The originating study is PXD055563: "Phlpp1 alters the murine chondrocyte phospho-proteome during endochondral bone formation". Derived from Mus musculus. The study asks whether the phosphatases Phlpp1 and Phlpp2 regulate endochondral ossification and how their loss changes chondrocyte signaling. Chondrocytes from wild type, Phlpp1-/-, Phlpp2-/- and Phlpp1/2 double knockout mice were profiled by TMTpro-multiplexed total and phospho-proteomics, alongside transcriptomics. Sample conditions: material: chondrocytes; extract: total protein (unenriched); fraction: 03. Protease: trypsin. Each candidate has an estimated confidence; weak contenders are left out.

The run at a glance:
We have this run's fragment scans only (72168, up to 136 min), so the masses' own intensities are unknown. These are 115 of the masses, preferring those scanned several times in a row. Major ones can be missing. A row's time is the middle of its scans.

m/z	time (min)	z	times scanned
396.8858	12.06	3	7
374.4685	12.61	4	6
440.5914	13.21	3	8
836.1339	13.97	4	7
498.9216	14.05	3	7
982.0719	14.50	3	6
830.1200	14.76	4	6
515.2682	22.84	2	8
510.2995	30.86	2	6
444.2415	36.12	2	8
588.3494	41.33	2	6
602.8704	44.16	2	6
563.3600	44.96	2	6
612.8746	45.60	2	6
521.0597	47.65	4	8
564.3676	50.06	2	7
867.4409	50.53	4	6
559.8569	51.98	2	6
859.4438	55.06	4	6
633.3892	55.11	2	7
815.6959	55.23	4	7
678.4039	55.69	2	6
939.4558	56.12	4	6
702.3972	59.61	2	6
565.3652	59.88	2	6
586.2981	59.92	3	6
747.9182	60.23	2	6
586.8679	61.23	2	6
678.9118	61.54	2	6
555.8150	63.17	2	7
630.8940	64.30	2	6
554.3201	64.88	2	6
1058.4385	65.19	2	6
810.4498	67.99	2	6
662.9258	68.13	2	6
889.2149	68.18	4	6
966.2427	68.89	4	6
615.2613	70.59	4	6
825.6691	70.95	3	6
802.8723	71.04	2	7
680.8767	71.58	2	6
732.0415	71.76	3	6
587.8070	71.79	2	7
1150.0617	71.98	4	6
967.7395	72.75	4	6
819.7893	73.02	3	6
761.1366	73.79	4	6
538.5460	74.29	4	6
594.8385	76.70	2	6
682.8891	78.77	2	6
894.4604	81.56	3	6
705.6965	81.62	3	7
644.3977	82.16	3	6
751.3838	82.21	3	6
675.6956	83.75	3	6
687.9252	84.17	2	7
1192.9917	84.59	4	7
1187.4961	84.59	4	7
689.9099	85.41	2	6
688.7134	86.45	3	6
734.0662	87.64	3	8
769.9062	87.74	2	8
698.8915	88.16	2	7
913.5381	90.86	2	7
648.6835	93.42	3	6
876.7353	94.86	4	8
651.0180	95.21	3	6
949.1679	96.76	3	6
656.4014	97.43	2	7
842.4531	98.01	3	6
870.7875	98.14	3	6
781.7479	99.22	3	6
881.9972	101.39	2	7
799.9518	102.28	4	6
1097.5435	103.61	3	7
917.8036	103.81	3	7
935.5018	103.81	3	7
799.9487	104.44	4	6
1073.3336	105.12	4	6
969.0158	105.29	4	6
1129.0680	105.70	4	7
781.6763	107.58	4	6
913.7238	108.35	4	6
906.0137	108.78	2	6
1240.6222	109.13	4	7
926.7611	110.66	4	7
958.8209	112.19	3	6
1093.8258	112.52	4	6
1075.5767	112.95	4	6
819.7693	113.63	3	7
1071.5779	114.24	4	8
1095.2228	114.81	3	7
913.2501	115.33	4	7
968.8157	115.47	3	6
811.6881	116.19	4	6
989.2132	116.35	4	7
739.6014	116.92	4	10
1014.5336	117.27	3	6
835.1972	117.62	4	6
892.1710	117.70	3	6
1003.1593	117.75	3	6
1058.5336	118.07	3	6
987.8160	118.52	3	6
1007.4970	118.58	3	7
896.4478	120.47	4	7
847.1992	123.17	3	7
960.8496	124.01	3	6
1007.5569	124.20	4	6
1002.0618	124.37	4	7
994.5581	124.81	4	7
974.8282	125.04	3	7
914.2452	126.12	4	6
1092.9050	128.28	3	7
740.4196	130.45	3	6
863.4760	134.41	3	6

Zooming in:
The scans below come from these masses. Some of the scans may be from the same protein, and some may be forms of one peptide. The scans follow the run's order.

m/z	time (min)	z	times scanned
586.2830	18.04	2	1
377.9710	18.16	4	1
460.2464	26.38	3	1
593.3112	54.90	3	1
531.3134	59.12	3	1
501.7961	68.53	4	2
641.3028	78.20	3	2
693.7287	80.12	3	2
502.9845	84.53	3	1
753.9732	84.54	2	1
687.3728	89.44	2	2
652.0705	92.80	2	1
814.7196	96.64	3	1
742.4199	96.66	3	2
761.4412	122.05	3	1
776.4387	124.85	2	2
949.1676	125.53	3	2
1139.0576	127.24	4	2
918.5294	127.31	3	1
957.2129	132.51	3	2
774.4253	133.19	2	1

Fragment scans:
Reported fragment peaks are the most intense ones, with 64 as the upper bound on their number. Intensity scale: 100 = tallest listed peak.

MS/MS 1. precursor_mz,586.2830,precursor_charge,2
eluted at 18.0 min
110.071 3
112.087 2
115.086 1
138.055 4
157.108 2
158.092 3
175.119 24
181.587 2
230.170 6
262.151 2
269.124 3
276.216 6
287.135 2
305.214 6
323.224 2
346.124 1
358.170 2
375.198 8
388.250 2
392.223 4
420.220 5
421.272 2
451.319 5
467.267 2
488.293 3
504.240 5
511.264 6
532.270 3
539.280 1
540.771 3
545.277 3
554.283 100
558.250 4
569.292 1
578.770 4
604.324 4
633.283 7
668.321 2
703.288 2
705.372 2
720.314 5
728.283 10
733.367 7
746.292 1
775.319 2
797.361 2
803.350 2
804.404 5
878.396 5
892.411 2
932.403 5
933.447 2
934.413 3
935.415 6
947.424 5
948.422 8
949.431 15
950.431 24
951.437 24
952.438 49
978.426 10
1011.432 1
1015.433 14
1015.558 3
Fragment matches: y1 (175.119) | y3 (375.198) | y4 (504.240) | y5 (633.283) | y6 (720.314) | b2 (539.280) | b3 (668.321) | b4 (797.361) | y1-H2O (157.108) | y1-NH3 (158.092) | y2-NH3 (287.135) | y3-NH3 (358.170) | y6-NH3 (703.288) | b3-CH4SO (604.324) | b4-CH4SO (733.367) | b5-CH4SO (804.404) | b6-CH4SO (933.447) | precursor-CH4SO++ (554.283) | imm. R-NH3 (112.087) | intact tag (305.214)
Call: (tmtpro)-M(ox)SEEAER 0.90
Source protein: Protein FAM177A1 (Fam177a1, Q8BR63)

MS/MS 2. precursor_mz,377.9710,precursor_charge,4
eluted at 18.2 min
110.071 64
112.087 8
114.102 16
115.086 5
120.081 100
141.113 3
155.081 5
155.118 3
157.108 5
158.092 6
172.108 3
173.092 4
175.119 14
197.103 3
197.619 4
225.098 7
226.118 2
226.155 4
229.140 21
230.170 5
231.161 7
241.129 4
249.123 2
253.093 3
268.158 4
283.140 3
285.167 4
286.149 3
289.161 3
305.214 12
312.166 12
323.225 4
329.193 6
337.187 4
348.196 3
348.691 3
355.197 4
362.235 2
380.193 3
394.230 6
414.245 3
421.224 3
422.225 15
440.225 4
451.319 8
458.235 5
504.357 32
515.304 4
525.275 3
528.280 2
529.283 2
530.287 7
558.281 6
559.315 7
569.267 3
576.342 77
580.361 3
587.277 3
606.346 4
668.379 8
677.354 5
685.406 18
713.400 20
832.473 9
Fragment matches: y1 (451.319) | y2 (580.361) | b2 (285.167) | b3 (422.225) | b4++ (268.158) | b5 (606.346) | a3 (394.230) | imm. H (110.071) | imm. R-NH3 (112.087) | intact tag (305.214)
Call: RQHLAVSHEK(tmtpro) 0.70
Source protein: E3 ubiquitin-protein ligase UBR4 (Ubr4, A2AN08), if the peptide is right

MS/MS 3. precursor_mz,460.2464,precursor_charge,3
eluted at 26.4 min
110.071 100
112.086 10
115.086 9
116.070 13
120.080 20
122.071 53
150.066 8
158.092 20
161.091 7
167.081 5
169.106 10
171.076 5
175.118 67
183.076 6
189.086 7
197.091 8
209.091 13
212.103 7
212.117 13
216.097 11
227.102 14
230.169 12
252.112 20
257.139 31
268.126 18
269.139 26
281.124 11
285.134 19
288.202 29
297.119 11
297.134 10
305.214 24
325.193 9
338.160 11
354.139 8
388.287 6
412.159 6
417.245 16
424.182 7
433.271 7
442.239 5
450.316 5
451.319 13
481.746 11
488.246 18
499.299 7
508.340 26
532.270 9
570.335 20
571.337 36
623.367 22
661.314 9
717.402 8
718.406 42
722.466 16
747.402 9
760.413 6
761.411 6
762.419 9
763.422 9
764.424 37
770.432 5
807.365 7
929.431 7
Fragment matches: y1 (175.118) | y2 (288.202) | y3 (417.245) | y4 (532.270) | y5 (661.314) | b1 (433.271) | b5++ (481.746) | y1-NH3 (158.092) | y7-NH3 (929.431) | imm. R-NH3 (112.086) | intact tag (305.214)
Call: (tmtpro)-QEREDELR 0.99
Source protein: CLK4-associating serine/arginine rich protein (Clasrp, Q8CFC7)

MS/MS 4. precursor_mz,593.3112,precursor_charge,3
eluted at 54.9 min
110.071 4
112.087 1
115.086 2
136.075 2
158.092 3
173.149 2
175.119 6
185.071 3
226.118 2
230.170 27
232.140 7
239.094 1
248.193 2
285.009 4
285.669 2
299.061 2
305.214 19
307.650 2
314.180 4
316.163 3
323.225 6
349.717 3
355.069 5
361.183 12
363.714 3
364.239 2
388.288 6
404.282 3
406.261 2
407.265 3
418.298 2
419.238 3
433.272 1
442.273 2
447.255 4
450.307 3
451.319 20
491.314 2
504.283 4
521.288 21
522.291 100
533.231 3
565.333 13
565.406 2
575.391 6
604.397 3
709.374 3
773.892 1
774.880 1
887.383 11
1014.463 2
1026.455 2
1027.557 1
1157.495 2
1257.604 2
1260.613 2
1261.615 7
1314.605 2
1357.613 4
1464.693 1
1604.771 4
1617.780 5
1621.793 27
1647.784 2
Fragment matches: y1 (175.119) | y2 (232.140) | y3 (361.183) | y5 (533.231) | y8 (887.383) | b1 (404.282) | b2 (491.314) | b3 (604.397) | b10++ (709.374) | b11++ (773.892) | y1-NH3 (158.092) | y9-NH3 (1026.455) | y10-NH3 (1157.495) | y12-NH3 (1357.613) | imm. R-NH3 (112.087) | intact tag (305.214)
Call: (tmtpro)-VSLMRPQEGDEGR 0.90
Source protein: Anthrax toxin receptor 2 (Antxr2, Q6DFX2)

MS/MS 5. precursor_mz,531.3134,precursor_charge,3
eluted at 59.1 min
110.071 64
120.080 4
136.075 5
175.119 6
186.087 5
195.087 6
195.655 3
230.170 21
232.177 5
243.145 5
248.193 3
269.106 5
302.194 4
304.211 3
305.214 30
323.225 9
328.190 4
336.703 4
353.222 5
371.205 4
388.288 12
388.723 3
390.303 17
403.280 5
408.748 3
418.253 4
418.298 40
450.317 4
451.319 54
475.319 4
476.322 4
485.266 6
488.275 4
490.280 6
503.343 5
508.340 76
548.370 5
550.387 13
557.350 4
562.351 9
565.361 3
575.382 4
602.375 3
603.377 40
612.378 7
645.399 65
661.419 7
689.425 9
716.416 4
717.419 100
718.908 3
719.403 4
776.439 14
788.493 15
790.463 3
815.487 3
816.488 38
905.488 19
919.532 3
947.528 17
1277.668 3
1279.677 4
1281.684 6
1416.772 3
Fragment matches: y1 (451.319) | y2 (508.340) | y3 (645.399) | y4 (776.439) | y4++ (388.723) | b1 (418.298) | b3 (603.377) | b4 (717.419) | b5 (816.488) | b6 (947.528) | a1 (390.303) | a3 (575.382) | a4 (689.425) | a5 (788.493) | a6 (919.532) | int. NA (186.087) | int. HG (195.087) | int. MH (269.106) | imm. H (110.071) | intact tag (305.214)
Call: (tmtpro)-LNANVMHGK(tmtpro) 0.99
Source protein: E3 ubiquitin-protein ligase UBR4 (Ubr4, A2AN08)

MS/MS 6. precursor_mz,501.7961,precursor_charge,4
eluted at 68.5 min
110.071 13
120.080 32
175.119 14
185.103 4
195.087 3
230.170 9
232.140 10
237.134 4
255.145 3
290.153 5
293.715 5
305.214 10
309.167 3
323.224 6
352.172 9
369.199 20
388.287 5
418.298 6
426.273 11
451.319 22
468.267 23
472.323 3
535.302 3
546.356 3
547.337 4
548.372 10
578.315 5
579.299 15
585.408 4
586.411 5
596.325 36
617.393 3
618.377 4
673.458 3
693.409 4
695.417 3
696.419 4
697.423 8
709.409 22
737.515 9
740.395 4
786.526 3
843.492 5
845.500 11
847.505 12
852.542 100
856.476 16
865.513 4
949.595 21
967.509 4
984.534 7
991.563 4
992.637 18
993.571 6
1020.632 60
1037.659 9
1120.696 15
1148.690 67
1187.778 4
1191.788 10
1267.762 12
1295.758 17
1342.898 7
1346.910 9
Fragment matches: y1 (175.119) | y2 (232.140) | y3 (369.199) | y3++ (185.103) | y4 (468.267) | y5 (596.325) | y6 (709.409) | y7 (856.476) | y8 (984.534) | b1 (737.515) | b2 (852.542) | b3 (949.595) | b4 (1020.632) | b5 (1148.690) | b6 (1295.758) | y3-NH3 (352.172) | y5-NH3 (579.299) | y5-NH3++ (290.153) | y8-NH3 (967.509) | a4 (992.637) | a5 (1120.696) | a6 (1267.762) | int. HG (195.087) | int. VH (237.134) | imm. H (110.071) | imm. F (120.080) | intact tag (305.214)
Call: (tmtpro)-K(tmtpro)DPAQFLQVHGR 0.99
Source protein: CLK4-associating serine/arginine rich protein (Clasrp, Q8CFC7)

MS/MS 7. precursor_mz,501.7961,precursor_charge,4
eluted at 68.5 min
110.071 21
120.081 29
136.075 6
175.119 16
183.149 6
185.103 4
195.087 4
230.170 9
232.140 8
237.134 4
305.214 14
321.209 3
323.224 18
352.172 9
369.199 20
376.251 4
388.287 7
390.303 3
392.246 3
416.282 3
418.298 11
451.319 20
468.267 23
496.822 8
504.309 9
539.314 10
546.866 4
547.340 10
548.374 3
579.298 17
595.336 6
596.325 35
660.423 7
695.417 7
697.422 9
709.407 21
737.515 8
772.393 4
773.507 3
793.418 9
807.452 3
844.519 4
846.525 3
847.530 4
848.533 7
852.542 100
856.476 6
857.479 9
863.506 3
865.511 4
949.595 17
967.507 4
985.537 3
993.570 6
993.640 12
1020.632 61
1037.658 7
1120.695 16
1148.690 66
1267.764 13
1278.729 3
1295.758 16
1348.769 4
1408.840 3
Same precursor as scan 6 and at about the same time. Recurring here: scan 6's y1, y2, y3, y3++, y4, y5, y6 and y7.
Fragment matches: y1 (175.119) | y2 (232.140) | y3 (369.199) | y3++ (185.103) | y4 (468.267) | y5 (596.325) | y6 (709.407) | y7 (856.476) | b1 (737.515) | b2 (852.542) | b3 (949.595) | b4 (1020.632) | b5 (1148.690) | b6 (1295.758) | b7 (1408.840) | y3-NH3 (352.172) | y5-NH3 (579.298) | y8-NH3 (967.507) | b6-NH3 (1278.729) | a5 (1120.695) | a6 (1267.764) | int. HG (195.087) | int. VH (237.134) | imm. H (110.071) | imm. F (120.081) | intact tag (305.214)
Call: (tmtpro)-K(tmtpro)DPAQFLQVHGR 0.99
Source protein: CLK4-associating serine/arginine rich protein (Clasrp, Q8CFC7)

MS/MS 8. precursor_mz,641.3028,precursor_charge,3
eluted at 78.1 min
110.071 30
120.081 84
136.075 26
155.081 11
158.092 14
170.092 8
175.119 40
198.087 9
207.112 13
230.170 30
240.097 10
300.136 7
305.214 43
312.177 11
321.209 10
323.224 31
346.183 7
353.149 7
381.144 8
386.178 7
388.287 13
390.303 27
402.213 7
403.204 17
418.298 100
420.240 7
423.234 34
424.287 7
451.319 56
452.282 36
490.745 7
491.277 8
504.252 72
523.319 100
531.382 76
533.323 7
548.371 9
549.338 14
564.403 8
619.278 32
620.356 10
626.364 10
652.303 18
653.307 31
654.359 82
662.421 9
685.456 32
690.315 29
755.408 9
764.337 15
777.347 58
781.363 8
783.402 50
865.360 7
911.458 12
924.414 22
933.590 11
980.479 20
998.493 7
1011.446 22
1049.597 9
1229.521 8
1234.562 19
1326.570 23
Fragment matches: y1 (175.119) | y4 (346.183) | y5 (403.204) | y6 (504.252) | y7 (619.278) | y8 (690.315) | y9 (777.347) | y10 (924.414) | y11 (1011.446) | b1 (452.282) | b2 (523.319) | b3 (654.359) | b4 (783.402) | b5 (911.458) | b6 (998.493) | y1-NH3 (158.092) | y5-NH3 (386.178) | b6-H2O (980.479) | a1 (424.287) | a3 (626.364) | a4 (755.408) | imm. F (120.081) | intact tag (305.214)
Call: (tmtpro)-FAMEQSFSADTGGGGR 0.99
Source protein: E3 ubiquitin-protein ligase UBR4 (Ubr4, A2AN08)

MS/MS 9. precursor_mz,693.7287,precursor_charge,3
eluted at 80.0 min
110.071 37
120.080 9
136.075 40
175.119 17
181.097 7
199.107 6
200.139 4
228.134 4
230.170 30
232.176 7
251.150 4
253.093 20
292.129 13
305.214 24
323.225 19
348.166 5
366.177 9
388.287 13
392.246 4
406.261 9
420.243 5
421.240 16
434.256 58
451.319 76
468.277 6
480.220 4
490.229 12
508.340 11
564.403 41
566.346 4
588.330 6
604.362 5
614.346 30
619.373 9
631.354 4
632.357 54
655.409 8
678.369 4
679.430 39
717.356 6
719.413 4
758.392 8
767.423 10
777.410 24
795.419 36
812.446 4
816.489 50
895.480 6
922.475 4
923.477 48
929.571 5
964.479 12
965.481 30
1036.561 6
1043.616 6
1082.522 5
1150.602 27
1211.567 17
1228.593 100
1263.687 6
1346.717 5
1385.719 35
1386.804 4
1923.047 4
Fragment matches: y1 (451.319) | y2 (564.403) | y3 (679.430) | y4 (816.489) | y5 (929.571) | y6 (1043.616) | b1 (434.256) | b3 (632.357) | b4 (795.419) | b5 (923.477) | b6 (1036.561) | b7 (1150.602) | b8 (1263.687) | b10++ (758.392) | b3-H2O (614.346) | b4-H2O (777.410) | a1 (406.261) | a3 (604.362) | a4 (767.423) | a5 (895.480) | int. PT-H2O (181.097) | int. PT (199.107) | int. LN-CO (200.139) | int. LN (228.134) | int. IH (251.150) | int. HD (253.093) | int. YQ (292.129) | int. IHD (366.177) | int. NIHD (480.220) | int. PTYQ (490.229) | int. PTYQLN (717.356) | imm. H (110.071) | imm. Y (136.075) | intact tag (305.214)
Call: (tmtpro)-EPTYQLNIHDIK(tmtpro) 0.99
Source protein: E3 ubiquitin-protein ligase UBR4 (Ubr4, A2AN08)

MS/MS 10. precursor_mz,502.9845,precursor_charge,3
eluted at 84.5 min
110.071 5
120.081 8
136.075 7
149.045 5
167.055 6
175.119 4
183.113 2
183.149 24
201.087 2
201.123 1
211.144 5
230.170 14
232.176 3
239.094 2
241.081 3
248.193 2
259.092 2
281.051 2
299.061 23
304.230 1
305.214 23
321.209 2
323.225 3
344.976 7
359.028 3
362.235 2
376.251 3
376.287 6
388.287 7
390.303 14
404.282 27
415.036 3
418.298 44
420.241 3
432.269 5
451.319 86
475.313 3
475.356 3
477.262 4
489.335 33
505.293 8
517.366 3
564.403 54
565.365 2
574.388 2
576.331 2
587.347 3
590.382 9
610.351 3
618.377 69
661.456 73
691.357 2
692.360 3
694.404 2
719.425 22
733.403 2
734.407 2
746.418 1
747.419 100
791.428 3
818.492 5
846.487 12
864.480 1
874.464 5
Fragment matches: y1 (451.319) | y2 (564.403) | y3 (661.456) | b1 (418.298) | b2 (489.335) | b3 (618.377) | b4 (747.419) | b5 (846.487) | a1 (390.303) | a3 (590.382) | a4 (719.425) | a5 (818.492) | int. PL-CO (183.149) | int. AE (201.087) | int. PL (211.144) | int. EE-H2O (241.081) | int. EE (259.092) | intact tag (305.214)
Call: (tmtpro)-LAEEVPLK(tmtpro) 0.99
Source protein: Insulin-like growth factor 2 mRNA-binding protein 2 (Igf2bp2, Q5SF07)

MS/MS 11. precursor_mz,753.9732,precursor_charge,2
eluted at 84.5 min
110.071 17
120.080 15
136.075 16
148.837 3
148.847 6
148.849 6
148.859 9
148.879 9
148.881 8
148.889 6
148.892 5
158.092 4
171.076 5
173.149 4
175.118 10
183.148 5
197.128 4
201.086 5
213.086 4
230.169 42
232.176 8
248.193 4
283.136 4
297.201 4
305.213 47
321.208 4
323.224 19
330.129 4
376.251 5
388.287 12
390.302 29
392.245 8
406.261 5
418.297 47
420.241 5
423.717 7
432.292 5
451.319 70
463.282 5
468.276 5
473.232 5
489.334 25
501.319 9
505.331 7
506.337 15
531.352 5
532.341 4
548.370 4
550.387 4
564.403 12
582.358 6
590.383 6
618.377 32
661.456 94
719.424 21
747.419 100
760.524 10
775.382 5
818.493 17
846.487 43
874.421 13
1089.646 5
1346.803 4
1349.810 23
The same neutral mass as scan 10, at another charge and at about the same time. The peaks in common include scan 10's b1, b2, b3, b4, b5, y1, y2 and y3.
Fragment matches: y1 (451.319) | y2 (564.403) | y3 (661.456) | y4 (760.524) | y7 (1089.646) | b1 (418.297) | b2 (489.334) | b3 (618.377) | b4 (747.419) | b5 (846.487) | a1 (390.302) | a3 (590.383) | a4 (719.424) | a5 (818.493) | int. VP (197.128) | int. AE (201.086) | int. AEE (330.129) | intact tag (305.213)
Call: (tmtpro)-LAEEVPLK(tmtpro) 0.99
Source protein: Insulin-like growth factor 2 mRNA-binding protein 2 (Igf2bp2, Q5SF07)

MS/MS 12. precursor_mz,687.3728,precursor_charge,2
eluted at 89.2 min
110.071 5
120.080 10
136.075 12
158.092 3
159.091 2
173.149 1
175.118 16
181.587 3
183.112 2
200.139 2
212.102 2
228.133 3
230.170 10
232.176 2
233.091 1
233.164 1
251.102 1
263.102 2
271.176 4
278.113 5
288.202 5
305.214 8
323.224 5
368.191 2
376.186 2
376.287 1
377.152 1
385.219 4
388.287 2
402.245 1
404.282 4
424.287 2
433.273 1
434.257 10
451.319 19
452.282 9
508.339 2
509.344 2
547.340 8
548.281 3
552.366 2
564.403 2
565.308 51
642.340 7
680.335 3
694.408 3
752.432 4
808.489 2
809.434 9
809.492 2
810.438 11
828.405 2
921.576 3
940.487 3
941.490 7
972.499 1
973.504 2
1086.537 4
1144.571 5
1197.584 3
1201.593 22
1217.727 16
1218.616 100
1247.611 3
Fragment matches: y1 (175.118) | y2 (288.202) | y3 (402.245) | y4 (565.308) | y5 (680.335) | y7 (940.487) | b1 (434.257) | b2 (547.340) | b3 (694.408) | b4 (809.434) | b5 (972.499) | b6 (1086.537) | y1-NH3 (158.092) | y2-NH3 (271.176) | y3-NH3 (385.219) | y4-NH3 (548.281) | int. LFD (376.186) | imm. F (120.080) | imm. Y (136.075) | intact tag (305.214)
Call: (tmtpro)-ELFDYNLR 0.99
Source protein: E3 ubiquitin-protein ligase UBR4 (Ubr4, A2AN08)

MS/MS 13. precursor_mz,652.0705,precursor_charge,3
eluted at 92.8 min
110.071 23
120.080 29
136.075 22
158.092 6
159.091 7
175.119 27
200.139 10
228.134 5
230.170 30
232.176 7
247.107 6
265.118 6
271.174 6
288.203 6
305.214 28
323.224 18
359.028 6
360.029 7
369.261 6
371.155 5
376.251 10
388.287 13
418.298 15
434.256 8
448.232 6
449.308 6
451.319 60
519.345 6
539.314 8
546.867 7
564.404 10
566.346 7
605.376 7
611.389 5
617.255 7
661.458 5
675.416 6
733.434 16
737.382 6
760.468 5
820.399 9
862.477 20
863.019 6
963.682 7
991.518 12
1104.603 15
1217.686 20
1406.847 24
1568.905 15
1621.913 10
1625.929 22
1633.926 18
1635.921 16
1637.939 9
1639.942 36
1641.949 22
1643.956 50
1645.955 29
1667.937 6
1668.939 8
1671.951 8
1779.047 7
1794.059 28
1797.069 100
Fragment matches: y1 (175.119) | y2 (288.203) | y5 (605.376) | y6 (733.434) | y7 (862.477) | y8 (991.518) | y9 (1104.603) | y10 (1217.686) | b1++ (369.261) | b3 (963.682) | b4++ (546.867) | b5++ (611.389) | b6++ (675.416) | b7 (1406.847) | b8++ (760.468) | y1-NH3 (158.092) | y2-NH3 (271.174) | imm. F (120.080) | intact tag (305.214)
Call: (tmtpro)-K(tmtpro)LLEEQGIFLR 0.99
Source protein: E3 ubiquitin-protein ligase UBR4 (Ubr4, A2AN08)

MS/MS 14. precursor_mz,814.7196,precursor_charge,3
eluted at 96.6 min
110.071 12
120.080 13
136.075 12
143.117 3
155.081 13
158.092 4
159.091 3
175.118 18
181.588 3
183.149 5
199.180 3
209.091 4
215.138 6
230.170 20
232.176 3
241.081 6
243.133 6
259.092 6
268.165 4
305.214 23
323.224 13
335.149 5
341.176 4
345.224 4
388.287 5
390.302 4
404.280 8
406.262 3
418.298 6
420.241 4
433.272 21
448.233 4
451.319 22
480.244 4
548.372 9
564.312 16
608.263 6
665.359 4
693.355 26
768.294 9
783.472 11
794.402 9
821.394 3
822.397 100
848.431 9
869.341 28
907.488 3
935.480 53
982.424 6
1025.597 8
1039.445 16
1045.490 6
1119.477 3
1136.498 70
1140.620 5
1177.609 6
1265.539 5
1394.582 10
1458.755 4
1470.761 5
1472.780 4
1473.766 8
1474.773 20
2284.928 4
Fragment matches: y1 (175.118) | y2 (335.149) | y3 (448.233) | y4 (608.263) | y5 (768.294) | y6 (869.341) | y7 (982.424) | y8 (1039.445) | y9 (1136.498) | y10 (1265.539) | y11 (1394.582) | b1 (433.272) | b2 (564.312) | b3 (693.355) | b4 (822.397) | b5 (935.480) | b7 (1177.609) | y1-NH3 (158.092) | y9-NH3 (1119.477) | a3 (665.359) | a4 (794.402) | a5 (907.488) | int. PG (155.081) | int. LT (215.138) | int. EE-H2O (241.081) | int. EL (243.133) | int. EE (259.092) | int. PGL (268.165) | intact tag (305.214)
Call: (tmtpro)-QMEELIEEPGLTC(cam)C(cam)IC(cam)R 0.99
Source protein: E3 ubiquitin-protein ligase UBR4 (Ubr4, A2AN08)

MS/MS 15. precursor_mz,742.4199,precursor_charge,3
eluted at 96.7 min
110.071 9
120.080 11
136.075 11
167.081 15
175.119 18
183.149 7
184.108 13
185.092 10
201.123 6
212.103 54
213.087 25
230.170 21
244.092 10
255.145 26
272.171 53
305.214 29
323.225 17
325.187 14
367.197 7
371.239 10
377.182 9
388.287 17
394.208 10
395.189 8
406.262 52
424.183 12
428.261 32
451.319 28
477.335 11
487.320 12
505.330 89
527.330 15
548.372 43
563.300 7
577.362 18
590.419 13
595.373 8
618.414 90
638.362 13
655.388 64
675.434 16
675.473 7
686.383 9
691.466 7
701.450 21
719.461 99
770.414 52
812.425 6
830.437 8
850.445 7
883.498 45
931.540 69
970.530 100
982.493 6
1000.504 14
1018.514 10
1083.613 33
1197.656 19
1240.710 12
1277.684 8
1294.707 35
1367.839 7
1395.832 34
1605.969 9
Fragment matches: y1 (175.119) | y2 (272.171) | y3 (371.239) | y4 (428.261) | y5 (527.330) | y6 (655.388) | y7 (770.414) | y8 (883.498) | y9 (970.530) | y10 (1083.613) | y11 (1197.656) | y12 (1294.707) | b1 (406.262) | b2 (505.330) | b3 (618.414) | b4 (719.461) | b6 (931.540) | y2-NH3 (255.145) | y6-NH3 (638.362) | y12-NH3 (1277.684) | b2-H2O (487.320) | b4-H2O (701.450) | a2 (477.335) | a3 (590.419) | a4 (691.466) | int. PN-CO (184.108) | int. PD-CO (185.092) | int. LS (201.123) | int. PN (212.103) | int. PD (213.087) | int. DQ (244.092) | int. PNL (325.187) | int. PDPN (424.183) | intact tag (305.214)
Call: (tmtpro)-TVITPDPNLSIDQVGVPR 0.99
Source protein: DNA-directed RNA polymerase II subunit RPB1 (Polr2a, P08775)

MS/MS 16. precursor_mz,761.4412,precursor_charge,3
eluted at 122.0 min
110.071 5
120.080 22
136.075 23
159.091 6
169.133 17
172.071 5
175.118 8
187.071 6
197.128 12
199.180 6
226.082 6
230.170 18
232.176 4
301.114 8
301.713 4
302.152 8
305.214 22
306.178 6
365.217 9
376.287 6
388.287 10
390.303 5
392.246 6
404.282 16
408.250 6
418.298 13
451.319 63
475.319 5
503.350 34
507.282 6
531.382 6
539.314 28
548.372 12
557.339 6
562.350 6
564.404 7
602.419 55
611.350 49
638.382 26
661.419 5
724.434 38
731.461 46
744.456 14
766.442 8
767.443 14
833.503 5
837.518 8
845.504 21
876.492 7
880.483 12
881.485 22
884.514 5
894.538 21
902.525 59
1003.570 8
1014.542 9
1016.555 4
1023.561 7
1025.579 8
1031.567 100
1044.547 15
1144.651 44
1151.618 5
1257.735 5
Fragment matches: y1 (451.319) | y2 (611.350) | y2++ (306.178) | y3 (724.434) | y4 (837.518) | y5 (894.538) | y6 (1025.579) | b1 (404.282) | b2 (503.350) | b3 (602.419) | b4 (731.461) | b5 (845.504) | b6 (902.525) | b7 (1031.567) | b8 (1144.651) | b9 (1257.735) | y13-H2O++ (881.485) | b6-H2O (884.514) | b7-NH3 (1014.542) | a1 (376.287) | a7 (1003.570) | int. NG (172.071) | int. GE (187.071) | int. ENG (301.114) | int. IMG (302.152) | intact tag (305.214)
Call: (tmtpro)-VVVENGELIMGILC(cam)K(tmtpro) 0.99
Source protein: DNA-directed RNA polymerase II subunit RPB1 (Polr2a, P08775)

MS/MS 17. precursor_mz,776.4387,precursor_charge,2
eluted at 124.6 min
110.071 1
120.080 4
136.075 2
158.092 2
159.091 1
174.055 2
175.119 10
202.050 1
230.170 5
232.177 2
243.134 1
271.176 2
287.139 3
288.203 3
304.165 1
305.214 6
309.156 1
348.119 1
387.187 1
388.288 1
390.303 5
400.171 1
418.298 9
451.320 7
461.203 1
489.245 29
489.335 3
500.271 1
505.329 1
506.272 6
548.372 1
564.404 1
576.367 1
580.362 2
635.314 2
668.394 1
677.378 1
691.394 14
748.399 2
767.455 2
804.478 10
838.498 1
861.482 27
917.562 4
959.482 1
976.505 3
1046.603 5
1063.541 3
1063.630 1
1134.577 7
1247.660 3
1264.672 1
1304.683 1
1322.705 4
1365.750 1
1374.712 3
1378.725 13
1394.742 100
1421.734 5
Fragment matches: nothing assigned
Call: unassigned

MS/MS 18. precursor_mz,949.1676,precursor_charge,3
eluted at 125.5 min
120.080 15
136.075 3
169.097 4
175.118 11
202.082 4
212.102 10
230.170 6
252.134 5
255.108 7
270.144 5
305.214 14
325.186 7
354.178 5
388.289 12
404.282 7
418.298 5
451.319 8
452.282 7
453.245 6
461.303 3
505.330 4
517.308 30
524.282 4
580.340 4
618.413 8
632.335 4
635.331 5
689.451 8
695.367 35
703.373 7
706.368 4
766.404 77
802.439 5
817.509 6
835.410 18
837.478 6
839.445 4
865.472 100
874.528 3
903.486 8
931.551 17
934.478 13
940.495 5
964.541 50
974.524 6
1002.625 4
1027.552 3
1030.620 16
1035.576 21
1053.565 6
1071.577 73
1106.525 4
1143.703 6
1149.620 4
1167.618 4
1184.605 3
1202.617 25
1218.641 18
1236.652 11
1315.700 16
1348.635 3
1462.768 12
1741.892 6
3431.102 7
Fragment matches: y1 (175.118) | y5 (517.308) | y6 (632.335) | y7 (703.373) | y8 (802.439) | y9 (903.486) | y10 (974.524) | y11 (1071.577) | y12 (1202.617) | y13 (1315.700) | y14 (1462.768) | b1 (452.282) | b2 (580.340) | b3 (695.367) | b4 (766.404) | b5 (865.472) | b6 (964.541) | b7 (1035.576) | b8 (1149.620) | b9 (1236.652) | y11-H2O (1053.565) | y12-H2O (1184.605) | b9-H2O (1218.641) | a5 (837.478) | int. PA (169.097) | int. NS (202.082) | int. PAT-H2O (252.134) | int. PAT (270.144) | imm. F (120.080) | intact tag (305.214)
Call: (tmtpro)-FQDAVVANSFFIMPATVADATAVR 0.99
Source protein: E3 ubiquitin-protein ligase UBR4 (Ubr4, A2AN08)

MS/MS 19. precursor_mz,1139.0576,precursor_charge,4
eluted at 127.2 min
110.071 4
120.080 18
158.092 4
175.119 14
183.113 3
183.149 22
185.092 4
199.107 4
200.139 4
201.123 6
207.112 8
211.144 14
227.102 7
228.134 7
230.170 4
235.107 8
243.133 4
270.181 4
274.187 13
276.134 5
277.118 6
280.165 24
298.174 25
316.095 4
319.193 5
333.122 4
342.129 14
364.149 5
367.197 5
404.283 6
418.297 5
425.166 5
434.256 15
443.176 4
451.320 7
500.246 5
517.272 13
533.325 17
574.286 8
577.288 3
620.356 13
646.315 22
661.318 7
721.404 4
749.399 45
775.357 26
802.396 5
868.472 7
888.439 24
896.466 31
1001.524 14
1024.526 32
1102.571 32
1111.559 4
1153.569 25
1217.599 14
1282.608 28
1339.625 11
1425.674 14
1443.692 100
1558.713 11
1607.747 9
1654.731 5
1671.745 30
Fragment matches: y1 (175.119) | y2 (274.187) | y4 (517.272) | y5 (646.315) | y6 (775.357) | y7 (888.439) | y8 (1001.524) | y9 (1102.571) | y10 (1217.599) | y12 (1443.692) | y13 (1558.713) | b1 (434.256) | b2 (533.325) | b3 (620.356) | b4 (749.399) | b5 (896.466) | b6 (1024.526) | b7 (1153.569) | b8 (1282.608) | b9 (1339.625) | b12 (1671.745) | y1-NH3 (158.092) | y4-NH3 (500.246) | y12-H2O (1425.674) | b12-CH4SO (1607.747) | b12-NH3 (1654.731) | a4 (721.404) | a5 (868.472) | int. LS-H2O (183.113) | int. LP-CO (183.149) | int. SP (185.092) | int. PE-CO (199.107) | int. IN-CO (200.139) | int. LS (201.123) | int. SF-CO (207.112) | int. LP (211.144) | int. PE (227.102) | int. IN (228.134) | int. SF (235.107) | int. EL (243.133) | int. FQ (276.134) | int. EF (277.118) | int. PLS-H2O (280.165) | int. PLS (298.174) | int. M(ox)NA (333.122) | int. DPE (342.129) | int. SEF (364.149) | int. PEDT (443.176) | int. PISFE (574.286) | imm. F (120.080)
Call: (tmtpro)-EVSEFQEEGM(ox)NAINLPLSPISFELDPEDTLLEENEVR 0.99
Source protein: Alpha-parvin (Parva, Q9EPC1)

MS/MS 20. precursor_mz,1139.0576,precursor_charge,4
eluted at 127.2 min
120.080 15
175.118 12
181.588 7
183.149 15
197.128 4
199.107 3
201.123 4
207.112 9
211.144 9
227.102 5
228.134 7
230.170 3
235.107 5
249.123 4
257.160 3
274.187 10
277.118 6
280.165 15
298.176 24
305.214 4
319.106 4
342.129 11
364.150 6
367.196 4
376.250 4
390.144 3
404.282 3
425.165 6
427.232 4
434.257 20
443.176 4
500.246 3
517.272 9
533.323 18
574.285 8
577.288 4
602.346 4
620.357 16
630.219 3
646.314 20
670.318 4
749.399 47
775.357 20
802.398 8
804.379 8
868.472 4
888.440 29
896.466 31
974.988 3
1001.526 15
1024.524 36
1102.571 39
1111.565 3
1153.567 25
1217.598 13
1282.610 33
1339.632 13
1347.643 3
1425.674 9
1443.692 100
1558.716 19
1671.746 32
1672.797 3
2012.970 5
The same precursor as scan 19 and at about the same time. Shared peaks include that scan's y5, y6, y7, y8, y9, y10, y12 and y13.
Fragment matches: y1 (175.118) | y2 (274.187) | y4 (517.272) | y5 (646.314) | y6 (775.357) | y7 (888.440) | y8 (1001.526) | y9 (1102.571) | y10 (1217.598) | y12 (1443.692) | y13 (1558.716) | b1 (434.257) | b2 (533.323) | b3 (620.357) | b4 (749.399) | b5 (896.466) | b6 (1024.524) | b7 (1153.567) | b8 (1282.610) | b9 (1339.632) | b12 (1671.746) | y2-NH3 (257.160) | y4-NH3 (500.246) | y12-H2O (1425.674) | b3-H2O (602.346) | a5 (868.472) | int. LP-CO (183.149) | int. PE-CO (199.107) | int. LS (201.123) | int. SF-CO (207.112) | int. LP (211.144) | int. PE (227.102) | int. IN (228.134) | int. SF (235.107) | int. EF-CO (249.123) | int. EF (277.118) | int. PLS-H2O (280.165) | int. PLS (298.176) | int. GM(ox)N (319.106) | int. DPE (342.129) | int. SEF (364.150) | int. GM(ox)NA (390.144) | int. PEDT (443.176) | int. PISFE (574.285) | imm. F (120.080) | intact tag (305.214)
Call: (tmtpro)-EVSEFQEEGM(ox)NAINLPLSPISFELDPEDTLLEENEVR 0.99
Source protein: Alpha-parvin (Parva, Q9EPC1)

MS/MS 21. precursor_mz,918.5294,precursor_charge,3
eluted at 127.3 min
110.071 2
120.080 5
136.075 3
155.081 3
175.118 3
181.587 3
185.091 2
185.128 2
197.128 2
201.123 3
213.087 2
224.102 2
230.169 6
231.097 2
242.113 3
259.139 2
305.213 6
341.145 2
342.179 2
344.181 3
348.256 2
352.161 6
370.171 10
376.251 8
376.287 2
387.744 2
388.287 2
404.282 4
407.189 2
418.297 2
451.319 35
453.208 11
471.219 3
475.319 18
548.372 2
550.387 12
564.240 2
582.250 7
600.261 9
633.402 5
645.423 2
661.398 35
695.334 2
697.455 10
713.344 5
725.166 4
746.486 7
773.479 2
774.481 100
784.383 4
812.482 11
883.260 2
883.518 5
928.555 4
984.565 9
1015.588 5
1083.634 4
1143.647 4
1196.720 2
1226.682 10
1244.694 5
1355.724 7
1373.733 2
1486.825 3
Fragment matches: y1 (451.319) | y2 (550.387) | y3 (697.455) | y4 (812.482) | y5 (883.518) | y6 (984.565) | y7 (1083.634) | y8 (1196.720) | b1 (376.251) | b2 (475.319) | b3 (661.398) | b4 (774.481) | b6 (928.555) | b7 (1015.588) | b8 (1143.647) | b9 (1244.694) | b10 (1373.733) | b11 (1486.825) | b9-H2O (1226.682) | b10-H2O (1355.724) | a1 (348.256) | a3 (633.402) | a4 (746.486) | int. PG (155.081) | int. LA (185.128) | int. VT (201.123) | int. TE-H2O (213.087) | int. PGS-H2O (224.102) | int. TE (231.097) | int. PGS (242.113) | int. TEL (344.181) | int. PGSQ (370.171) | int. PGSQT (471.219) | int. PGSQTE (600.261) | imm. F (120.080) | intact tag (305.213)
Call: (tmtpro)-AVWLPGSQTELAIVTADFVK(tmtpro) 0.99
Source protein: E3 ubiquitin-protein ligase UBR4 (Ubr4, A2AN08)

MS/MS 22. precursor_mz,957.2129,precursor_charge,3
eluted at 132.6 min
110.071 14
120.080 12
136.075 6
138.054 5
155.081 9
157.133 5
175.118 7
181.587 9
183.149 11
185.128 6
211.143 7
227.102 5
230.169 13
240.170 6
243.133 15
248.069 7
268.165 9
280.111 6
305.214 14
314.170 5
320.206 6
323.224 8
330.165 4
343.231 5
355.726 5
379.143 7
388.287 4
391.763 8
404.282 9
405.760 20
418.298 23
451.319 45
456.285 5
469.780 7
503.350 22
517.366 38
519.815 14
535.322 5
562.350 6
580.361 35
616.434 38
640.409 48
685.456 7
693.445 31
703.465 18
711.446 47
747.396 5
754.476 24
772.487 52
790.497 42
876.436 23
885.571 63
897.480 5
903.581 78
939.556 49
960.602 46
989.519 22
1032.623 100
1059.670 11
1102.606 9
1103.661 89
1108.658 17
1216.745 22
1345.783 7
Fragment matches: y1 (451.319) | y2 (580.361) | y3 (693.445) | y6 (960.602) | y7 (1059.670) | b1 (418.298) | b2 (517.366) | b3 (616.434) | b4 (703.465) | b5 (790.497) | b6 (903.581) | b7 (1032.623) | b8 (1103.661) | b9 (1216.745) | b10 (1345.783) | y2-H2O (562.350) | b4-H2O (685.456) | b5-H2O (772.487) | b6-H2O (885.571) | int. GP (155.081) | int. AL-CO (157.133) | int. PI-CO (183.149) | int. AL (185.128) | int. PI (211.143) | int. LE (243.133) | int. SC(cam) (248.069) | int. GPI (268.165) | int. LEA (314.170) | int. SLE (330.165) | int. C(cam)FA (379.143) | imm. F (120.080) | intact tag (305.214)
Call: (tmtpro)-LVVSSLEALESC(cam)FAVGPIIEK(tmtpro) 0.98
Source protein: E3 ubiquitin-protein ligase UBR4 (Ubr4, A2AN08)

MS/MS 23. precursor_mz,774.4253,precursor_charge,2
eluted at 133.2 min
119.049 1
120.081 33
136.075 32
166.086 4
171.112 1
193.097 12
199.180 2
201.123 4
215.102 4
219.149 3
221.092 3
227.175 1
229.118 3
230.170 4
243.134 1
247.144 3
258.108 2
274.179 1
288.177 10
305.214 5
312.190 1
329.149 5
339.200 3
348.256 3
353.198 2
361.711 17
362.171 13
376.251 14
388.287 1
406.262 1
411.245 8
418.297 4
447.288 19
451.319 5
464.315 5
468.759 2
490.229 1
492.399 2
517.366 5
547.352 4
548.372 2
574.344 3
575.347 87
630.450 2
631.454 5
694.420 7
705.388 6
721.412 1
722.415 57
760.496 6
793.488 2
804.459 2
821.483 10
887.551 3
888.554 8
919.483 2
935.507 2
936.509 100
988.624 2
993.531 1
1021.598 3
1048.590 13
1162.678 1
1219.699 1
Fragment matches: y1 (166.086) | y2 (329.149) | b1 (376.251) | b2 (447.288) | b3 (575.347) | b4 (722.415) | b5 (821.483) | b6 (936.509) | b8 (1162.678) | b9 (1219.699) | b4-NH3 (705.388) | b5-NH3 (804.459) | b6-NH3 (919.483) | a1 (348.256) | a3 (547.352) | a4 (694.420) | a5 (793.488) | int. LG (171.112) | int. GY-CO (193.097) | int. LL-CO (199.180) | int. DL-CO (201.123) | int. VD (215.102) | int. FV-CO (219.149) | int. GY (221.092) | int. LL (227.175) | int. DL (229.118) | int. FV (247.144) | int. FVD (362.171) | int. QFVD (490.229) | imm. F (120.081) | imm. Y (136.075) | intact tag (305.214)
Call: (tmtpro)-AAQFVDLLGYF 0.99
Source protein: E3 ubiquitin-protein ligase UBR4 (Ubr4, A2AN08)

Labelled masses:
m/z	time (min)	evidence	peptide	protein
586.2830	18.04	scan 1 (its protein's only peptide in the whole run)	(tmtpro)-M(ox)SEEAER	Fam177a1 (rests on one peptide)
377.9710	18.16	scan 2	RQHLAVSHEK(tmtpro) (uncertain)	Ubr4, if the peptide is right
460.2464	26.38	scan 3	(tmtpro)-QEREDELR	Clasrp
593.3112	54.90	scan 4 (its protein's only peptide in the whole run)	(tmtpro)-VSLMRPQEGDEGR	Antxr2 (rests on one peptide)
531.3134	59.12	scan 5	(tmtpro)-LNANVMHGK(tmtpro)	Ubr4
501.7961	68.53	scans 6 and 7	(tmtpro)-K(tmtpro)DPAQFLQVHGR	Clasrp
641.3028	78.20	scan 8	(tmtpro)-FAMEQSFSADTGGGGR	Ubr4
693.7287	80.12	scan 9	(tmtpro)-EPTYQLNIHDIK(tmtpro)	Ubr4
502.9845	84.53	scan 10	(tmtpro)-LAEEVPLK(tmtpro)	Igf2bp2
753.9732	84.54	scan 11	(tmtpro)-LAEEVPLK(tmtpro)	Igf2bp2
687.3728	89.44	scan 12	(tmtpro)-ELFDYNLR	Ubr4
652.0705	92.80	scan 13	(tmtpro)-K(tmtpro)LLEEQGIFLR	Ubr4
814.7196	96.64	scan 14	(tmtpro)-QMEELIEEPGLTC(cam)C(cam)IC(cam)R	Ubr4
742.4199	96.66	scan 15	(tmtpro)-TVITPDPNLSIDQVGVPR	Polr2a
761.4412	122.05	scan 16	(tmtpro)-VVVENGELIMGILC(cam)K(tmtpro)	Polr2a
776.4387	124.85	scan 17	unknown	-
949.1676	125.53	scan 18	(tmtpro)-FQDAVVANSFFIMPATVADATAVR	Ubr4
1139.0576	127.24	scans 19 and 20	(tmtpro)-EVSEFQEEGM(ox)NAINLPLSPISFELDPEDTLLEENEVR	Parva
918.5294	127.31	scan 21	(tmtpro)-AVWLPGSQTELAIVTADFVK(tmtpro)	Ubr4
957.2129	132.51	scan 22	(tmtpro)-LVVSSLEALESC(cam)FAVGPIIEK(tmtpro)	Ubr4
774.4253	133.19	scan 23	(tmtpro)-AAQFVDLLGYF	Ubr4

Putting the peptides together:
- Scans 3, 6 and 7: 2 peptides of CLK4-associating serine/arginine rich protein (Clasrp, Q8CFC7). These scans cover residues 35-46 and 603-610 of its 668 residues.
- Scans 5, 8, 9, 12, 13, 14, 18, 21, 22 and 23: 10 peptides of E3 ubiquitin-protein ligase UBR4 (Ubr4, A2AN08). These scans cover residues 273-296, 1579-1587, 2003-2022, 2476-2496, 3239-3249, 3462-3472, 3905-3912, 4823-4839, 4948-4959 and 4965-4980 of its 5180 residues. Scan 2 may belong here too.
- Scans 15 and 16: 2 peptides of DNA-directed RNA polymerase II subunit RPB1 (Polr2a, P08775). These scans cover residues 365-382 and 628-642 of its 1970 residues.